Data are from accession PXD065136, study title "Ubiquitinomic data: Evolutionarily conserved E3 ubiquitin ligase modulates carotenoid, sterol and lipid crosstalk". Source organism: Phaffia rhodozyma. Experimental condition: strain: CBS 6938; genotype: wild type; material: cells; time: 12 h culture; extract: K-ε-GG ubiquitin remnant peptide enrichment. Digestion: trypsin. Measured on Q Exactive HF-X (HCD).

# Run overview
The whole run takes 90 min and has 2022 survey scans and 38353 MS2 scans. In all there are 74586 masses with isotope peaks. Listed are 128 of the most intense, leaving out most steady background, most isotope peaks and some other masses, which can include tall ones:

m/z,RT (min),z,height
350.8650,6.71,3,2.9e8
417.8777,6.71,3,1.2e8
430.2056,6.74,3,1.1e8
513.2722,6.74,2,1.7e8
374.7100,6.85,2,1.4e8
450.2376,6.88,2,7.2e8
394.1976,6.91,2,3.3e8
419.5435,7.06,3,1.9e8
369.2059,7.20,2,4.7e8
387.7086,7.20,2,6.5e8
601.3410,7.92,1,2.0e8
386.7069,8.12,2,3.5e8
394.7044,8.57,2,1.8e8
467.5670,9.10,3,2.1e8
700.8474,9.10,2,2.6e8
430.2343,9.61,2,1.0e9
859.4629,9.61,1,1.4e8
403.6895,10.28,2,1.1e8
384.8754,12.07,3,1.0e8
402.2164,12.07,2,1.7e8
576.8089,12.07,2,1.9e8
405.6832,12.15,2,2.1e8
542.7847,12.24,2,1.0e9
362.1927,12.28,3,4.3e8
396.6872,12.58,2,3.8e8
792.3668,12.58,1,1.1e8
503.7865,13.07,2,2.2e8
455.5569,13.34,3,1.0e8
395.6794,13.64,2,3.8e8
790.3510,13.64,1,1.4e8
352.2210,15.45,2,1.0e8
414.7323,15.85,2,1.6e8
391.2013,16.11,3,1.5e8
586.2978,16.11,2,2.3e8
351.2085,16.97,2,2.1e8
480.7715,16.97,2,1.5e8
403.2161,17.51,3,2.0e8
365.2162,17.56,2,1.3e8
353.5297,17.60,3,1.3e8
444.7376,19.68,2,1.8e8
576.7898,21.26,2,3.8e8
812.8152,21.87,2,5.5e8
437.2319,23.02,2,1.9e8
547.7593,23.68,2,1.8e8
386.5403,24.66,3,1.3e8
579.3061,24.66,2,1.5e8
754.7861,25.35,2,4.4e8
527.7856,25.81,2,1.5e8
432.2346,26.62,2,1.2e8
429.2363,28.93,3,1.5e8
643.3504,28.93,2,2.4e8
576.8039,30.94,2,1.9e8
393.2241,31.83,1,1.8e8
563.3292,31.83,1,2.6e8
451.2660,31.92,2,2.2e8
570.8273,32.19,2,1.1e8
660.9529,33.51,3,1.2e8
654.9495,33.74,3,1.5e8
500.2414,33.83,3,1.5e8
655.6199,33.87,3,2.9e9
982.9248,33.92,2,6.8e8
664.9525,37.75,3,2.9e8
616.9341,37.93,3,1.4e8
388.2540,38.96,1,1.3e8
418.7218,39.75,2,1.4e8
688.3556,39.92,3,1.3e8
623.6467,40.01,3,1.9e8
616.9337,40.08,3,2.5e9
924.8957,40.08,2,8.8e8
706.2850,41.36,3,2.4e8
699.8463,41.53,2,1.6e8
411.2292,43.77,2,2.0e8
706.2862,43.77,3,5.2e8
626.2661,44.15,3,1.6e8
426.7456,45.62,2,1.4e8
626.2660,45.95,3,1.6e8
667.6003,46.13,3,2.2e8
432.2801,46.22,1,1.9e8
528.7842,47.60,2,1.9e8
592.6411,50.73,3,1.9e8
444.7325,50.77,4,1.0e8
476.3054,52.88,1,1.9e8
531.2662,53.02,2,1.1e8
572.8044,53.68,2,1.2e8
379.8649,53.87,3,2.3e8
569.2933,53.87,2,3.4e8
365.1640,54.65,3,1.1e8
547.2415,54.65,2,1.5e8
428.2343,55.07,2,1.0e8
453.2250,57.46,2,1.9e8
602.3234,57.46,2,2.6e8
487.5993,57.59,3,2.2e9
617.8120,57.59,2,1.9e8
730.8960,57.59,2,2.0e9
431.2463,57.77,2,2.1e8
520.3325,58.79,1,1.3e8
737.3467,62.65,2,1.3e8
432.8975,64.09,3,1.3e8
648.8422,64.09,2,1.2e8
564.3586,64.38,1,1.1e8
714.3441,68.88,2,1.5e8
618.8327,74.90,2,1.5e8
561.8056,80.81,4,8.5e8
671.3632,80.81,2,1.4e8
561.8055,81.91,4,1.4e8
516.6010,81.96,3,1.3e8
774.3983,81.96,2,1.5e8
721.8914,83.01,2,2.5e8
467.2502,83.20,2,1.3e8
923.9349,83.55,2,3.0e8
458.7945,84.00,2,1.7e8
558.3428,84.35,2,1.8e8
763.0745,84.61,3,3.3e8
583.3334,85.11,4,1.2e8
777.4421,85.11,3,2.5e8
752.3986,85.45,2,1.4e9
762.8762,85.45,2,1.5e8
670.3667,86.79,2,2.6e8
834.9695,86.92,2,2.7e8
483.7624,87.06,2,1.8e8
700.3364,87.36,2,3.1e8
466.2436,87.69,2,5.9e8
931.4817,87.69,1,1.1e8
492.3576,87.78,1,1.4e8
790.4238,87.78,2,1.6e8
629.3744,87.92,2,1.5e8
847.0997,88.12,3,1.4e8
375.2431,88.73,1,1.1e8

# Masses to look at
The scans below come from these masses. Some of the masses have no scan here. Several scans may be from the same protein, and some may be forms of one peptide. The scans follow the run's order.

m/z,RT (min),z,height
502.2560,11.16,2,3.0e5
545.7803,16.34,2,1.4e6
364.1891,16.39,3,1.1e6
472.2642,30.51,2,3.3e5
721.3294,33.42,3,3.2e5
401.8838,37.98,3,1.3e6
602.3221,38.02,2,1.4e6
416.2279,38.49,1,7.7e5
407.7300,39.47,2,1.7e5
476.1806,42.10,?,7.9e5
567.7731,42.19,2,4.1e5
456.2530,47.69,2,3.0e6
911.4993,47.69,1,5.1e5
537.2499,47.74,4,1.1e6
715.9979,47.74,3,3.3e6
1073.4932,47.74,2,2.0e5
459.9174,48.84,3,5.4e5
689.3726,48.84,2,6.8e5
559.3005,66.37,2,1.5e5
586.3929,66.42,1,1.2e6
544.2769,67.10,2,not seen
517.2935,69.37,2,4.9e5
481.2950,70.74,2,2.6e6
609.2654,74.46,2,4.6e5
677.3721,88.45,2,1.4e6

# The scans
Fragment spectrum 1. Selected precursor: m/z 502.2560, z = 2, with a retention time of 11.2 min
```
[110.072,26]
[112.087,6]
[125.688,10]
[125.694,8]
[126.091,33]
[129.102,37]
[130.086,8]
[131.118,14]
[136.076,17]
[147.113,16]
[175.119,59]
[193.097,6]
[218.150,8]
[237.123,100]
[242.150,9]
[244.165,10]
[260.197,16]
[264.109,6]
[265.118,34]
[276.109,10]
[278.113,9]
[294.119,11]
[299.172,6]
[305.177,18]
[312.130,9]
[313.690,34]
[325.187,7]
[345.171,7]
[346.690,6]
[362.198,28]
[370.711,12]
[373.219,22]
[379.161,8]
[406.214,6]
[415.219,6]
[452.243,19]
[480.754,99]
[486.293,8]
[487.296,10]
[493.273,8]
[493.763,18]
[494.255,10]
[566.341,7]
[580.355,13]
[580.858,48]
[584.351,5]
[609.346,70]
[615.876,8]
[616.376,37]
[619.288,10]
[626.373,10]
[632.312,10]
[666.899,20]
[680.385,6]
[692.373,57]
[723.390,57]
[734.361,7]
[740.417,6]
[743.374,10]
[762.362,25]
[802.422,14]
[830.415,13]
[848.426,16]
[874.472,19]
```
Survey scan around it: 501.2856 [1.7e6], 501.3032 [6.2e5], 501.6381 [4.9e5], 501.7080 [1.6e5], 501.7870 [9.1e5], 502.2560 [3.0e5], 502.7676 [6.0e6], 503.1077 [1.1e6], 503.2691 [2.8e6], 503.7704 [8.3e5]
Interpreted peaks: y(1) 147.113, y(2) 218.150, y(8) 762.362, b(2) 242.150, b(3) 299.172, y(1)-H2O 129.102, y(1)-NH3 130.086
Peptide call: LQGTADAEAK
ID confidence: 0.90

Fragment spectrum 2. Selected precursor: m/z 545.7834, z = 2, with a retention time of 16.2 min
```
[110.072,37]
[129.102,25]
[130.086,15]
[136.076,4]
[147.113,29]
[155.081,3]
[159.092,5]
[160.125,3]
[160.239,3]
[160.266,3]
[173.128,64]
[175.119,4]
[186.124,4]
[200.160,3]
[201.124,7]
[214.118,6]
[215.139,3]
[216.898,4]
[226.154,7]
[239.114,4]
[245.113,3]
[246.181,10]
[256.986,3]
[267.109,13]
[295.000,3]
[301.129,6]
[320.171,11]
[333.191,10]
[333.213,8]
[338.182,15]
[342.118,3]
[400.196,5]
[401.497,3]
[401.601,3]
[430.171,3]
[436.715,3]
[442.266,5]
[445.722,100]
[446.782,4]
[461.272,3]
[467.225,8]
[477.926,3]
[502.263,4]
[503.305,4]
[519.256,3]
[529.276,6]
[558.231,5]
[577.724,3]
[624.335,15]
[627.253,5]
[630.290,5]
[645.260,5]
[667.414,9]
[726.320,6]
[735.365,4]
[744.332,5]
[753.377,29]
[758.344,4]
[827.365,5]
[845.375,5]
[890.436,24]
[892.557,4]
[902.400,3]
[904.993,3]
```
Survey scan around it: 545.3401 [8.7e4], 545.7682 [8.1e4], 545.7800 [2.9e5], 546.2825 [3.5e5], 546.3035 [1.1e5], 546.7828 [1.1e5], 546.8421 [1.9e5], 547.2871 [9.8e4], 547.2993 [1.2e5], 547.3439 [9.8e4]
Interpreted peaks: y(1) 147.113, y(2) 246.181, y(3) 333.213, y(4) 461.272, y(5) 624.335, y(6) 753.377, y(7) 890.436, y(7)++ 445.722, y(8)++ 502.263, b(2) 201.124, b(3) 338.182, b(4) 467.225, b(5) 630.290, b(6) 758.344, b(7) 845.375, y(1)-H2O 129.102, y(1)-NH3 130.086, y(6)-H2O 735.365, y(7)-H2O++ 436.715, b(3)-H2O 320.171, b(7)-H2O 827.365, a(2) 173.128, internal-HE-CO 239.114, internal-HE 267.109, internal-HEY 430.171, internal-HEYQ 558.231, imm(H) 110.072, imm(Y) 136.076
Peptide call: SIHEYQSVK
ID confidence: 0.90

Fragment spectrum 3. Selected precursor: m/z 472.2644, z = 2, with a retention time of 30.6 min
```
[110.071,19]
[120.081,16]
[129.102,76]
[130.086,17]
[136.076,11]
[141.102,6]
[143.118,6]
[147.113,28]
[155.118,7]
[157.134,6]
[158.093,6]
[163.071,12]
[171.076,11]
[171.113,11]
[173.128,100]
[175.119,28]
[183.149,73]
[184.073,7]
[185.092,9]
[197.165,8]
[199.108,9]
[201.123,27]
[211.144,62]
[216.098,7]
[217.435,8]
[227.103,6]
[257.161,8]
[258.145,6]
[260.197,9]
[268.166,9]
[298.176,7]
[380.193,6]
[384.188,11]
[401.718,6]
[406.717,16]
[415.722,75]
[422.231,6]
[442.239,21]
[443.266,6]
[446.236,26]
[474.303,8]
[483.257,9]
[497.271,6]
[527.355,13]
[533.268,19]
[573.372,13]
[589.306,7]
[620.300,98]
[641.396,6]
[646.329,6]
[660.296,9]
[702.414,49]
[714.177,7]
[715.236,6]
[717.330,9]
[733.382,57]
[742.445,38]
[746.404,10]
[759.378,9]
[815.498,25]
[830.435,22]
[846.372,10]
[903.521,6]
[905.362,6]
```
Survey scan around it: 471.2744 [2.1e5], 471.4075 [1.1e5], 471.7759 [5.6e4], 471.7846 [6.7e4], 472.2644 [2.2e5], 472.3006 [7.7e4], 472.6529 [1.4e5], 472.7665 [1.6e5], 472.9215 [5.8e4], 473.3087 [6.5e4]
Interpreted peaks: y(1) 175.119, y(4) 446.236, y(5) 533.268, y(6) 620.300, y(7) 733.382, y(8) 830.435, y(8)++ 415.722, b(2) 211.144, y(1)-NH3 158.093, y(8)-H2O++ 406.717, a(2) 183.149, internal-PLS 298.176
Peptide call: LPLSSPSSR
ID confidence: 0.95

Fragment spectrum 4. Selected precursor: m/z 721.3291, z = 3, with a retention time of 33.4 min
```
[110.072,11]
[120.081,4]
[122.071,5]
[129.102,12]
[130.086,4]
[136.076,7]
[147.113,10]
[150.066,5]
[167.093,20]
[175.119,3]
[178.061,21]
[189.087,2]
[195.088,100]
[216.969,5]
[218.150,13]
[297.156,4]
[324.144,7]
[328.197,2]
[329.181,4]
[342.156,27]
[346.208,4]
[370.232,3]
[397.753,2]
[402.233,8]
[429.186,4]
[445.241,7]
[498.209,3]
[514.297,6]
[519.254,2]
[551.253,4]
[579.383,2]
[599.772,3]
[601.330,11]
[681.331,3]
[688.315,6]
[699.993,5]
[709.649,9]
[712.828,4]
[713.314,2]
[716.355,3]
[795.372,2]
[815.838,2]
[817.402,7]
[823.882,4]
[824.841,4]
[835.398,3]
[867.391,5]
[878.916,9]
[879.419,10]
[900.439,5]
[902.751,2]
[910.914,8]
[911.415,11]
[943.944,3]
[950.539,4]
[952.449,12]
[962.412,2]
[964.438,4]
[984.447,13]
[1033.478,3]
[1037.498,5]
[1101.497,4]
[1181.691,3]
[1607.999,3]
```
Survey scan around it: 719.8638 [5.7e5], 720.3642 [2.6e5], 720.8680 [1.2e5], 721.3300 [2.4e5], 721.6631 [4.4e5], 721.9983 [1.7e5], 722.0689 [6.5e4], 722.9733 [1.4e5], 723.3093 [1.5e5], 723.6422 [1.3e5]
Interpreted peaks: y(1) 147.113, y(2) 218.150, y(3) 346.208, y(5) 514.297, y(6) 601.330, y(7) 716.355, y(8) 817.402, y(9) 964.438, y(10) 1101.497, y(10)++ 551.253, y(15)++ 795.372, y(16)++ 823.882, y(17)++ 867.391, y(18)++ 910.914, y(19)++ 984.447, b(2) 195.088, b(3) 342.156, b(4) 429.186, b(10) 962.412, b(12)++ 599.772, b(16)++ 824.841, y(1)-H2O 129.102, y(1)-NH3 130.086, y(3)-H2O 328.197, y(3)-NH3 329.181, y(9)-CH4SO 900.439, y(10)-CH4SO 1037.498, y(10)-CH4SO++ 519.254, y(14)-H2O++ 712.828, y(17)-CH4SO++ 835.398, y(18)-CH4SO++ 878.916, y(19)-CH4SO++ 952.449, b(3)-H2O 324.144, b(5)-H2O 498.209, b(16)-H2O++ 815.838, a(2) 167.093, prec-CH4SO+++ 699.993, internal-PAQ 297.156, imm(H) 110.072, imm(F) 120.081, y(18)-CH4SO++ M+1 879.419, y(18)++ M+1 911.415
Peptide call: GHFSSGFQGGVHM(ox)TDSPAQAK
ID confidence: 0.99

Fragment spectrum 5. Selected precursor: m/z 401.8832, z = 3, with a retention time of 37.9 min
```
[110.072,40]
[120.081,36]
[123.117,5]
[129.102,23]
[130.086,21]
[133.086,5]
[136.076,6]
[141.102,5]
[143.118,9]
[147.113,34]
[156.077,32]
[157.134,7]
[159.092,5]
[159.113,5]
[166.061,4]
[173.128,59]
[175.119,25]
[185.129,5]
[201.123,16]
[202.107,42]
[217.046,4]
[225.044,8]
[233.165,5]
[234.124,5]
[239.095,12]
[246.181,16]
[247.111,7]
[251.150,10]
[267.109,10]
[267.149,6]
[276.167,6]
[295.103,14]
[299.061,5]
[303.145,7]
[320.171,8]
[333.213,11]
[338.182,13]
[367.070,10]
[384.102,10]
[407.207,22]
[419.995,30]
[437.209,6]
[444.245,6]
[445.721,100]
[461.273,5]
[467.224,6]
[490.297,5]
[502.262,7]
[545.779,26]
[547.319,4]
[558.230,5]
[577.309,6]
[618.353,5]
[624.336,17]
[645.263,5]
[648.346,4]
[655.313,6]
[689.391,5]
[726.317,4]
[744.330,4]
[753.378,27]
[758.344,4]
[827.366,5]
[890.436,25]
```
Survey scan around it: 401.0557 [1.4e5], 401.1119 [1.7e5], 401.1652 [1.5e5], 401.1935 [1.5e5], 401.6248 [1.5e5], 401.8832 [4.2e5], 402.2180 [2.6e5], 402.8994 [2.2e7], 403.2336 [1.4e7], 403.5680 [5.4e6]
Relative to scan 2, this peptide measures about 113.08 Da heavier. Recurring here: that scan's y(2), y(3), y(4), y(5), y(6), y(7), y(7)++ and y(8)++.
Interpreted peaks: y(1) 147.113, y(2) 246.181, y(3) 333.213, y(4) 461.273, y(5) 624.336, y(6) 753.378, y(7) 890.436, y(7)++ 445.721, y(8)++ 502.262, y(9)++ 545.779, b(2) 201.123, y(1)-H2O 129.102, y(1)-NH3 130.086, y(4)-NH3 444.245, y(7)-NH3++ 437.209, a(2) 173.128, internal-IH 251.150, internal-HE 267.109, internal-SIH-H2O 320.171, internal-SIH 338.182, internal-SIHE 467.224, internal-HEYQ 558.230, imm(H) 110.072, imm(Y) 136.076
Peptide call: LSIHEYQSVK
ID confidence: 0.99

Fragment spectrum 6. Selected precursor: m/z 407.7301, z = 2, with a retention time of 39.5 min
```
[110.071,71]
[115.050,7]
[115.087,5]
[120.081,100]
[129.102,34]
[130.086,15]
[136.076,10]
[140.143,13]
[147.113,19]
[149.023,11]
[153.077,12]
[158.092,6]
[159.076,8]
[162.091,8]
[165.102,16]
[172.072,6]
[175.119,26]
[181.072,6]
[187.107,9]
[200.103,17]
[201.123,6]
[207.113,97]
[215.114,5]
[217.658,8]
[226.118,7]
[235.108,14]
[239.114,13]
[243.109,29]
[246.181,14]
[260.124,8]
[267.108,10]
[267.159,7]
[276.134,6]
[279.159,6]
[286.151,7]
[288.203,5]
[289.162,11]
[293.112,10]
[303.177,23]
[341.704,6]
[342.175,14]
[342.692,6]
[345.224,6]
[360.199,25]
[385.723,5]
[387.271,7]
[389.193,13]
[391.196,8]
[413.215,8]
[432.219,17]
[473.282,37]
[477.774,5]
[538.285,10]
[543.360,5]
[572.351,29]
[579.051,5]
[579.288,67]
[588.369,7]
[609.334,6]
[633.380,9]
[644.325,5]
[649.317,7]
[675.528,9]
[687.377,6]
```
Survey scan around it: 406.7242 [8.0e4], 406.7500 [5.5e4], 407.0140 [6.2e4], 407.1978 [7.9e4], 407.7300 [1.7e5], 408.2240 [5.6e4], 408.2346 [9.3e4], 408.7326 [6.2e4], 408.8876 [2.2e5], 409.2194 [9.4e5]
Interpreted peaks: y(1) 175.119, y(3) 289.162, y(4) 360.199, y(5) 473.282, y(6) 572.351, b(1) 115.050, b(2) 243.109, b(3) 342.175, y(1)-NH3 158.092, a(2) 215.114
Peptide call: (carb)-AQVLAGGR
ID confidence: 0.90

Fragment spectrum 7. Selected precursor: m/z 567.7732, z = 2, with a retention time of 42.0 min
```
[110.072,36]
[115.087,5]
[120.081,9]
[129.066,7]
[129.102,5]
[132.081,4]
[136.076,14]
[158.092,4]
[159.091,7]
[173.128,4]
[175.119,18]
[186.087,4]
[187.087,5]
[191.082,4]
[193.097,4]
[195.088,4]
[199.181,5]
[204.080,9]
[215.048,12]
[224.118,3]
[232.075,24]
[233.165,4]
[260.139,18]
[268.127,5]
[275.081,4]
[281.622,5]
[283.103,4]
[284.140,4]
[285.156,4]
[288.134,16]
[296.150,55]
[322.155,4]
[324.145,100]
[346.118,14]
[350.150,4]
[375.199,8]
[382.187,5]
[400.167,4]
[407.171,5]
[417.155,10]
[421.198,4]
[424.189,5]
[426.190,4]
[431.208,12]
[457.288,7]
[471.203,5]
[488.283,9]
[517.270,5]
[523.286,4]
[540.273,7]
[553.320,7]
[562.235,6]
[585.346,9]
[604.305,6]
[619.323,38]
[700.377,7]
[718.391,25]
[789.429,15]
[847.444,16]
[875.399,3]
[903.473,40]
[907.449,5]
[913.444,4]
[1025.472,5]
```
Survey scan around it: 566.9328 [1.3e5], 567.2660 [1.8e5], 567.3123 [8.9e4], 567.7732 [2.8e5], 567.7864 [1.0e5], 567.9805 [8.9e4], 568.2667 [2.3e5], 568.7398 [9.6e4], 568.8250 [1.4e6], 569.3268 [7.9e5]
Interpreted peaks: y(1) 175.119, y(3) 375.199, y(4) 488.283, y(5) 619.323, y(6) 718.391, y(7) 789.429, y(8) 903.473, b(2) 232.075, b(3) 346.118, b(4) 417.155, y(1)-NH3 158.092, y(6)-H2O 700.377, a(2) 204.080, internal-NAV 285.156
Peptide call: AC(cam)NAVMLAER
ID confidence: 0.99

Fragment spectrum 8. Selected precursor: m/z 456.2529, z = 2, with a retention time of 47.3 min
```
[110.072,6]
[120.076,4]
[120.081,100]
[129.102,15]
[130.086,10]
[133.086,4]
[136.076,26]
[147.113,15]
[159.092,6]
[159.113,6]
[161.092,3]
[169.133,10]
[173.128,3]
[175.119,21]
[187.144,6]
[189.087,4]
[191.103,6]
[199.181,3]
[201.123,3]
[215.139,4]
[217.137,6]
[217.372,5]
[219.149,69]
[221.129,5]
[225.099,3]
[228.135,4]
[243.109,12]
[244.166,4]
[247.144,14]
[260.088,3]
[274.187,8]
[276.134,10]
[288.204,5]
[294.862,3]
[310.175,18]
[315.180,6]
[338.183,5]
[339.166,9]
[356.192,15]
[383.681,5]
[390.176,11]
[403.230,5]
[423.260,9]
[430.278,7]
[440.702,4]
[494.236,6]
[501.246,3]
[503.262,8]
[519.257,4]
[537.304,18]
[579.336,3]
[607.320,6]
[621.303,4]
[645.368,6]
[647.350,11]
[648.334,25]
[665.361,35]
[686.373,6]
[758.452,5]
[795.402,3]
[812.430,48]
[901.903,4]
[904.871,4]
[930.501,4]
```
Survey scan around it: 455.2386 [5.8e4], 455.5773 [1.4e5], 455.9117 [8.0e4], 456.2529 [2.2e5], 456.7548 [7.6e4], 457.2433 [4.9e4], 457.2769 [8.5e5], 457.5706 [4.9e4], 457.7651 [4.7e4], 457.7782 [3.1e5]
Interpreted peaks: y(1) 147.113, y(2) 310.175, y(3) 423.260, y(4) 537.304, y(5) 665.361, y(6) 812.430, b(2) 247.144, y(1)-H2O 129.102, y(1)-NH3 130.086, y(5)-NH3 648.334, y(6)-NH3 795.402, a(2) 219.149, internal-NL 228.135, internal-QN 243.109, internal-FQ 276.134, internal-QNL 356.192, internal-FQN 390.176, internal-FQNL 503.262, internal-QNLY 519.257, imm(F) 120.081, imm(Y) 136.076
Peptide call: VFQNLYK
ID confidence: 0.99

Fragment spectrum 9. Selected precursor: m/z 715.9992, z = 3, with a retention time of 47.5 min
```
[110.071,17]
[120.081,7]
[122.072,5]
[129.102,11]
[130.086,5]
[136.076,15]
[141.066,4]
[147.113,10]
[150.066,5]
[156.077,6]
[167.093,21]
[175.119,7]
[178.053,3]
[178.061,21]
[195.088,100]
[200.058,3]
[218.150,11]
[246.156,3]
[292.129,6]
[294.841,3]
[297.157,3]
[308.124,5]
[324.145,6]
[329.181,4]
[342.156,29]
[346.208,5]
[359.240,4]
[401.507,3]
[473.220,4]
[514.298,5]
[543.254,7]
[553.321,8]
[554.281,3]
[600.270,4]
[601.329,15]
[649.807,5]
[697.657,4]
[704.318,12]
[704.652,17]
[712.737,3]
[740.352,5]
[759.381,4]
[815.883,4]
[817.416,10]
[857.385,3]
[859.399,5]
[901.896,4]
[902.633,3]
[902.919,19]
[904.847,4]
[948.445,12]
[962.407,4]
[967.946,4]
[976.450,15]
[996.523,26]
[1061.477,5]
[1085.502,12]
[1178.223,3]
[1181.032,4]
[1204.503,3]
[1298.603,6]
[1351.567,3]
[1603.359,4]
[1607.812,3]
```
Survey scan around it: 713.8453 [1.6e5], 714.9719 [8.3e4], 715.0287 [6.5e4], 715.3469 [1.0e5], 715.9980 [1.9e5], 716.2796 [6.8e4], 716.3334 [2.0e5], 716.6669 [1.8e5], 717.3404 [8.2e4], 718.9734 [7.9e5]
Relative to scan 4, the neutral mass is about 15.99 Da lighter. Shared peaks include that scan's b(2), b(3), b(10), y(1), y(2), y(3), y(5) and y(6). Moved by the same mass, divided by the ion's charge: scan 4's y(9) to 948.445, y(10) to 1085.502, y(10)++ to 543.254, y(16)++ to 815.883, y(17)++ to 859.399.
Interpreted peaks: y(1) 147.113, y(2) 218.150, y(3) 346.208, y(5) 514.298, y(6) 601.329, y(9) 948.445, y(10) 1085.502, y(10)++ 543.254, y(13) 1298.603, y(13)++ 649.807, y(16)++ 815.883, y(17)++ 859.399, y(18)++ 902.919, y(19)++ 976.450, b(2) 195.088, b(3) 342.156, b(10) 962.407, b(11) 1061.477, y(1)-H2O 129.102, y(1)-NH3 130.086, y(3)-NH3 329.181, y(19)-NH3++ 967.946, b(3)-H2O 324.145, a(2) 167.093, internal-SGF 292.129, internal-PAQ 297.157, imm(H) 110.071, imm(F) 120.081
Peptide call: GHFSSGFQGGVHMTDSPAQAK
ID confidence: 0.99

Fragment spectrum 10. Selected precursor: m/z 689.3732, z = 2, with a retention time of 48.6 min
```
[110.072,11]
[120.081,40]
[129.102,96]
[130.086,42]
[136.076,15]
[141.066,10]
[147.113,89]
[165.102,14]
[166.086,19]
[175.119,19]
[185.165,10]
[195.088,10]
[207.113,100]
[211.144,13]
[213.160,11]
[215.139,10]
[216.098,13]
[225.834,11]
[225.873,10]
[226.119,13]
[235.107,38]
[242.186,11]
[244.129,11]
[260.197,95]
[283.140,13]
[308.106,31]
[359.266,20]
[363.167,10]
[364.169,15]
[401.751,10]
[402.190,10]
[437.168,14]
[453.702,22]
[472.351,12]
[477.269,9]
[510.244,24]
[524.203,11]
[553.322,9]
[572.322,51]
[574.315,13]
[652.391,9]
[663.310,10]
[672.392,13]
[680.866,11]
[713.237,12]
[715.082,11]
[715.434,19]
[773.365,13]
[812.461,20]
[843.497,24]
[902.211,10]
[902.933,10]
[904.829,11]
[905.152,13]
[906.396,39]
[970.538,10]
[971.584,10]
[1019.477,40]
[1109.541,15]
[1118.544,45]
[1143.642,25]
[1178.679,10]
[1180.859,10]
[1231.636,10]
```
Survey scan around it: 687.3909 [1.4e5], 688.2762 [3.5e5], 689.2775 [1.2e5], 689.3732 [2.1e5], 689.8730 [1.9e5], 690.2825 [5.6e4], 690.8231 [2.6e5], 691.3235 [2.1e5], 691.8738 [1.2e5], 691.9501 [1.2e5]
Interpreted peaks: y(1) 147.113, y(2) 260.197, y(3) 359.266, y(4) 472.351, y(6) 715.434, y(7) 843.497, y(8) 971.584, y(10) 1143.642, y(10)++ 572.322, b(2) 235.107, b(6) 663.310, b(8) 906.396, b(8)++ 453.702, b(9) 1019.477, b(9)++ 510.244, b(10) 1118.544, b(11) 1231.636, y(1)-H2O 129.102, y(1)-NH3 130.086, y(2)-H2O 242.186, a(2) 207.113, prec-NH3++ 680.866, internal-LV-CO 185.165, internal-LV 213.160, internal-DK 244.129, imm(F) 120.081
Peptide call: SFGDKQNELVIK
ID confidence: 0.99

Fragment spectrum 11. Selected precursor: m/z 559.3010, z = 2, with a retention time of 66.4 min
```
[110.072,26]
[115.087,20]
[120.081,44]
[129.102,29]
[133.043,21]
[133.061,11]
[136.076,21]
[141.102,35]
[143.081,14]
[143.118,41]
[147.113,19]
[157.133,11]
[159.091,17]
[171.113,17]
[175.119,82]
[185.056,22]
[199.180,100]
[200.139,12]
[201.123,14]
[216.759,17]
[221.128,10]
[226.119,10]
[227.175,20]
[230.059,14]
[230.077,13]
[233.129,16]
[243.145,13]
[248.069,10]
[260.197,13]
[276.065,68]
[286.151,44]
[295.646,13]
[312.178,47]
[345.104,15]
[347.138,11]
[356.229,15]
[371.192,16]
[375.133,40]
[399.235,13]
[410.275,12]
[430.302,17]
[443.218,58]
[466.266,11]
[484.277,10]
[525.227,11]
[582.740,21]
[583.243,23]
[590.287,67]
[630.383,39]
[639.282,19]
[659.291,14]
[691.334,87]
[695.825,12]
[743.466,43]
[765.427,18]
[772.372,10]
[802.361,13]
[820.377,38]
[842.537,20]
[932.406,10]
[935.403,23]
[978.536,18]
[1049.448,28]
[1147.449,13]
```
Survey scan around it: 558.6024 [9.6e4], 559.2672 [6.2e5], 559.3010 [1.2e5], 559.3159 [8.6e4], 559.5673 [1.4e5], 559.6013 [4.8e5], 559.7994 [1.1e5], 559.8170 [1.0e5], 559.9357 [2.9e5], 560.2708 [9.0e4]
Interpreted peaks: y(1) 147.113, y(2) 260.197, y(4) 430.302, y(6) 630.383, y(7) 743.466, y(8) 842.537, b(2) 276.065, b(3) 375.133, y(1)-H2O 129.102, a(1) 133.043, a(2) 248.069, a(3) 347.138
Peptide call: C(cam)DVIAEGIIK
ID confidence: 0.99

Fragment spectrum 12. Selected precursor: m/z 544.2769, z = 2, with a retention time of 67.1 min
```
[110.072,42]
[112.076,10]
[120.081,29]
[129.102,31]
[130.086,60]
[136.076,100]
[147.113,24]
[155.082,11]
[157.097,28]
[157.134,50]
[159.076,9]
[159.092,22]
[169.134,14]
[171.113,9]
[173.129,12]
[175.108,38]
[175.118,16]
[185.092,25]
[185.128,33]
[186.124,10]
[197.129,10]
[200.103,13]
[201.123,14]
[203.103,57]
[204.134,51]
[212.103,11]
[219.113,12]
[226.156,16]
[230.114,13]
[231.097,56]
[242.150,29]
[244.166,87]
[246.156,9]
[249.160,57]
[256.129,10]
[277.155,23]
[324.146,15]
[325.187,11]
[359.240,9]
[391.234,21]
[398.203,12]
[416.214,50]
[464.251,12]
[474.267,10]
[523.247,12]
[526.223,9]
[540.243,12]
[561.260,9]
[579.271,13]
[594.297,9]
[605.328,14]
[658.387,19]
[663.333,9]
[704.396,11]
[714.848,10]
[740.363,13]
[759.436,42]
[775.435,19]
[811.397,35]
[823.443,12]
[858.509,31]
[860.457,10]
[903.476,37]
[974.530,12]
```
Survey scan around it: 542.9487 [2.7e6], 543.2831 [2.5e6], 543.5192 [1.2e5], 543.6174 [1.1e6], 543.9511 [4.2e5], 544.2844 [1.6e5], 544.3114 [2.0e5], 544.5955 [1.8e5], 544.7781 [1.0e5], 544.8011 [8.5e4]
Interpreted peaks: y(1) 147.113, y(2) 244.166, y(4) 464.251, y(6) 740.363, y(7) 811.397, b(2) 277.155, y(1)-H2O 129.102, y(1)-NH3 130.086, y(2)-H2O 226.156, a(2) 249.160, imm(F) 120.081, imm(Y) 136.076
Peptide call: IYAFEGYPK
ID confidence: 0.99
Likely also present: TEVTLADIAR [z=2] - y(1) 175.118, b(2) 231.097, y(2) 246.156, y(3) 359.240, y(4) 474.267, y(6) 658.387, y(7) 759.436, y(8) 858.509

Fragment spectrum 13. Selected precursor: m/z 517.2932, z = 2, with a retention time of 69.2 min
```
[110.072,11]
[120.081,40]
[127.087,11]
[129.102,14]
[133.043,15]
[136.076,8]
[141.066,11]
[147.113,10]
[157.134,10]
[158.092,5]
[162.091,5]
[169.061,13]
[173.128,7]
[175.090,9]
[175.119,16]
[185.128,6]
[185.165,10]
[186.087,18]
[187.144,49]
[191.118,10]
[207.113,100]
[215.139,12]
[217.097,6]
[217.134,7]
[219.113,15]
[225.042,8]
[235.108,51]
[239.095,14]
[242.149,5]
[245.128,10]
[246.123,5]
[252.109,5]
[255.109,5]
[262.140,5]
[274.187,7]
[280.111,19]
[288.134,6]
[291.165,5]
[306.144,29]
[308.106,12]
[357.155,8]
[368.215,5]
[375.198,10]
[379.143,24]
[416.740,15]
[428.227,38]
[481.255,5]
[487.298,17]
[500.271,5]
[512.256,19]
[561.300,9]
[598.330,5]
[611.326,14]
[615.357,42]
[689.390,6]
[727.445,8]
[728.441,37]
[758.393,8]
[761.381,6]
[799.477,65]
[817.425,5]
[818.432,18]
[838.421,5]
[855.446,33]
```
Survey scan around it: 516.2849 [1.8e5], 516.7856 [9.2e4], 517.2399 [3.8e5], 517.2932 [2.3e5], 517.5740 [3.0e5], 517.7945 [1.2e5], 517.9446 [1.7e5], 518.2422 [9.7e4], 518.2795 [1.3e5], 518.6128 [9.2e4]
Interpreted peaks: y(1) 175.119, y(2) 274.187, y(4) 487.298, y(5) 615.357, y(6) 728.441, y(7) 799.477, b(2) 235.108, b(3) 306.144, y(1)-NH3 158.092, y(5)-NH3 598.330, b(2)-H2O 217.097, b(3)-H2O 288.134, a(2) 207.113, internal-AL-CO 157.134, internal-AL 185.128, internal-FA-CO 191.118, internal-FA 219.113, internal-LQ 242.149, imm(F) 120.081
Peptide call: SFALQNVVR
ID confidence: 0.99

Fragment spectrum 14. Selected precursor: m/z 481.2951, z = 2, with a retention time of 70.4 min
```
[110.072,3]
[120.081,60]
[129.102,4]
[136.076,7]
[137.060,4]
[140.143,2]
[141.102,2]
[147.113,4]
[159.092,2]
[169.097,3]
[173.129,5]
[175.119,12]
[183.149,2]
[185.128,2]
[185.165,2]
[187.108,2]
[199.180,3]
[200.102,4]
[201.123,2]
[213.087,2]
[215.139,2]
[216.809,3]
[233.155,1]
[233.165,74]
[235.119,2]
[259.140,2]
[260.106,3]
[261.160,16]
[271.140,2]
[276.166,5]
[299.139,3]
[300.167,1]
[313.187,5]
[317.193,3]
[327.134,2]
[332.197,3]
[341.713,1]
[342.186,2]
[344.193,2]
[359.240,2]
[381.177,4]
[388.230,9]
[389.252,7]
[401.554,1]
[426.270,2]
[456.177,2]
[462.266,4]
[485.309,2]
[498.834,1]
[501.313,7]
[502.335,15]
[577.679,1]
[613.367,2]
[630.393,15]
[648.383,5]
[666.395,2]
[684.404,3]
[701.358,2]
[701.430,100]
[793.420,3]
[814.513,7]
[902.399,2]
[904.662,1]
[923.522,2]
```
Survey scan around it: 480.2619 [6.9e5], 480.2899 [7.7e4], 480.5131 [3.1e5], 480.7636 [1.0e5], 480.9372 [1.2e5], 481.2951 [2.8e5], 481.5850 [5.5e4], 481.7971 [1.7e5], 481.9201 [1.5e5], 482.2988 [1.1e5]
Interpreted peaks: y(1) 175.119, y(2) 276.166, y(3) 389.252, y(4) 502.335, y(5) 630.393, y(6) 701.430, y(7) 814.513, b(2) 261.160, b(3) 332.197, y(2)-NH3 259.140, y(4)-NH3 485.309, y(5)-NH3 613.367, y(6)-NH3 684.404, a(2) 233.165, internal-IA 185.128, internal-AQ 200.102, internal-IT 215.139, internal-IAQ 313.187, internal-IAQL 426.270, imm(F) 120.081
Peptide call: FIAQLITR
ID confidence: 0.99

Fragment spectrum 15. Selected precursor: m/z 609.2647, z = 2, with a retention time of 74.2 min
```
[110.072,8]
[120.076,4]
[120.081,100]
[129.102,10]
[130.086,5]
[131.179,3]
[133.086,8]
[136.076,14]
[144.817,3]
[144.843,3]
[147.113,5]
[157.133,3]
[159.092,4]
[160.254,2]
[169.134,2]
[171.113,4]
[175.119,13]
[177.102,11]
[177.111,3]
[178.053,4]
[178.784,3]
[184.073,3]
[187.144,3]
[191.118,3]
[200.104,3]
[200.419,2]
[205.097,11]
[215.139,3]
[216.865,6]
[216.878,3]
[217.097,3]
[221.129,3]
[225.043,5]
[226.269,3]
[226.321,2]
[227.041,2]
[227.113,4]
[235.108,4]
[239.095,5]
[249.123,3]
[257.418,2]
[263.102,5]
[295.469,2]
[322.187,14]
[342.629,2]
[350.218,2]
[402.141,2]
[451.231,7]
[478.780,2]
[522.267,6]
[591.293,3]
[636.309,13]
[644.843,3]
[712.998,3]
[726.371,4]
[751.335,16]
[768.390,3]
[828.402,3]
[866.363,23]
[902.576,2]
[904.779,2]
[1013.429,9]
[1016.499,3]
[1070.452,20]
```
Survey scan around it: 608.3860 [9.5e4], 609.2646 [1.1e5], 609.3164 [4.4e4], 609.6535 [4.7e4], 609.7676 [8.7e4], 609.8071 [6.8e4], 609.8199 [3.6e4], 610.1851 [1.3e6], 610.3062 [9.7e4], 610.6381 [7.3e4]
Interpreted peaks: y(1) 175.119, y(2) 322.187, y(3) 451.231, y(4) 522.267, y(5) 636.309, y(6) 751.335, y(7) 866.363, y(8) 1013.429, y(9) 1070.452, b(2) 205.097, a(2) 177.102, internal-FD-CO 235.108, internal-FD 263.102, imm(F) 120.081
Peptide call: FGFDDNAEFR
ID confidence: 0.99

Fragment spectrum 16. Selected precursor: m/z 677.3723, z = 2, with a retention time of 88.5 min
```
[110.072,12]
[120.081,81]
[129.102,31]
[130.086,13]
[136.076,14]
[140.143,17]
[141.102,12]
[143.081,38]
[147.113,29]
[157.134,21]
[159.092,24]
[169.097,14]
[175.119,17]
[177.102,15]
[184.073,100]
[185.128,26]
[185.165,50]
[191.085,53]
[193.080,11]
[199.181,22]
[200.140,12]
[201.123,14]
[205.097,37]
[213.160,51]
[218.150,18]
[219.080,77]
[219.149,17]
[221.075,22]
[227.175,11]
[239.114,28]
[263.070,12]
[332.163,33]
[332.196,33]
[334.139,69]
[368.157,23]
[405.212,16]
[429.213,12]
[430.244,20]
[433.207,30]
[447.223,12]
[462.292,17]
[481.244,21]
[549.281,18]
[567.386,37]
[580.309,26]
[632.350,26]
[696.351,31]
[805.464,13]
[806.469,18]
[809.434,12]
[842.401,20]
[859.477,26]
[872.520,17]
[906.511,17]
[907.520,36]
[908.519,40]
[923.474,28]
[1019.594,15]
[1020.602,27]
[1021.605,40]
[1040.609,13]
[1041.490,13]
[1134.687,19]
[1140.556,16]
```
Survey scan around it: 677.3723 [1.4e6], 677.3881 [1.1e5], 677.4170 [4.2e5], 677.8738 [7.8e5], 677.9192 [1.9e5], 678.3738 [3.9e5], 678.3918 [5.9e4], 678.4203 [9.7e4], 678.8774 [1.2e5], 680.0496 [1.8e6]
Interpreted peaks: y(1) 175.119, y(5) 549.281, y(6) 696.351, y(7) 809.434, y(8) 923.474, b(2) 185.128, b(3) 332.196, b(7) 805.464, y(6)-CH4SO 632.350, y(8)-CH4SO 859.477, a(2) 157.134, imm(F) 120.081
Peptide call: AIFVNIFGGIM(ox)R
ID confidence: 0.90

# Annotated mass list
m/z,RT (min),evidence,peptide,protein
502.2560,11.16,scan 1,LQGTADAEAK,"Succinate--CoA ligase [ADP-forming] subunit beta, mitochondrial (A0A0F7SWJ9)"
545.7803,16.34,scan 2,SIHEYQSVK,"Succinate--CoA ligase [ADP-forming] subunit beta, mitochondrial (A0A0F7SWJ9)"
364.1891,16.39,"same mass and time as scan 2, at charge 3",SIHEYQSVK,"Succinate--CoA ligase [ADP-forming] subunit beta, mitochondrial (A0A0F7SWJ9)"
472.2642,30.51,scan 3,LPLSSPSSR,Thiaminase-2/PQQC (A0A0F7SLL6)
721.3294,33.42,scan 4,GHFSSGFQGGVHM(ox)TDSPAQAK,"Succinate--CoA ligase [ADP-forming] subunit beta, mitochondrial (A0A0F7SWJ9)"
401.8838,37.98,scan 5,LSIHEYQSVK,"Succinate--CoA ligase [ADP-forming] subunit beta, mitochondrial (A0A0F7SWJ9)"
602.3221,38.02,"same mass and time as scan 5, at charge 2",LSIHEYQSVK,"Succinate--CoA ligase [ADP-forming] subunit beta, mitochondrial (A0A0F7SWJ9)"
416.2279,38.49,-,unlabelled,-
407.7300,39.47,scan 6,(carb)-AQVLAGGR,"Succinate--CoA ligase [ADP-forming] subunit beta, mitochondrial (A0A0F7SWJ9)"
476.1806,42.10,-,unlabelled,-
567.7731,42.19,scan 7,AC(cam)NAVMLAER,"Succinate--CoA ligase [ADP-forming] subunit beta, mitochondrial (A0A0F7SWJ9)"
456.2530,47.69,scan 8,VFQNLYK,"Succinate--CoA ligase [ADP-forming] subunit beta, mitochondrial (A0A0F7SWJ9)"
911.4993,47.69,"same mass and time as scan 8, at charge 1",VFQNLYK,"Succinate--CoA ligase [ADP-forming] subunit beta, mitochondrial (A0A0F7SWJ9)"
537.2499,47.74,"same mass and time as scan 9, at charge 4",GHFSSGFQGGVHMTDSPAQAK,"Succinate--CoA ligase [ADP-forming] subunit beta, mitochondrial (A0A0F7SWJ9)"
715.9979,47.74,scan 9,GHFSSGFQGGVHMTDSPAQAK,"Succinate--CoA ligase [ADP-forming] subunit beta, mitochondrial (A0A0F7SWJ9)"
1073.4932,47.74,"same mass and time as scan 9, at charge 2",GHFSSGFQGGVHMTDSPAQAK,"Succinate--CoA ligase [ADP-forming] subunit beta, mitochondrial (A0A0F7SWJ9)"
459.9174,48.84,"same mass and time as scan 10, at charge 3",SFGDKQNELVIK,"Succinate--CoA ligase [ADP-forming] subunit beta, mitochondrial (A0A0F7SWJ9)"
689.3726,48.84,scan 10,SFGDKQNELVIK,"Succinate--CoA ligase [ADP-forming] subunit beta, mitochondrial (A0A0F7SWJ9)"
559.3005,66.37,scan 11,C(cam)DVIAEGIIK,"Succinate--CoA ligase [ADP-forming] subunit beta, mitochondrial (A0A0F7SWJ9)"
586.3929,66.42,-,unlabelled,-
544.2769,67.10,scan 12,IYAFEGYPK,Thiaminase-2/PQQC (A0A0F7SLL6)
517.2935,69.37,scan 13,SFALQNVVR,Thiaminase-2/PQQC (A0A0F7SLL6)
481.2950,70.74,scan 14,FIAQLITR,Thiaminase-2/PQQC (A0A0F7SLL6)
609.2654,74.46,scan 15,FGFDDNAEFR,"Succinate--CoA ligase [ADP-forming] subunit beta, mitochondrial (A0A0F7SWJ9)"
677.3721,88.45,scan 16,AIFVNIFGGIM(ox)R,"Succinate--CoA ligase [ADP-forming] subunit beta, mitochondrial (A0A0F7SWJ9)"

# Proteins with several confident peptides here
- Scans 1, 2, 4, 5, 6, 7, 8, 9, 10, 11, 15 and 16: 11 peptides of Succinate--CoA ligase [ADP-forming] subunit beta, mitochondrial (A0A0F7SWJ9, Phaffia rhodozyma). These scans cover residues 22-31, 58-77, 80-100, 122-131, 211-217, 247-256, 344-365 and 380-389 of its 419 residues.
- Scans 3, 12, 13 and 14: 4 peptides of Thiaminase-2/PQQC (A0A0F7SLL6, Phaffia rhodozyma). These scans cover residues 47-72 and 79-87 of its 248 residues.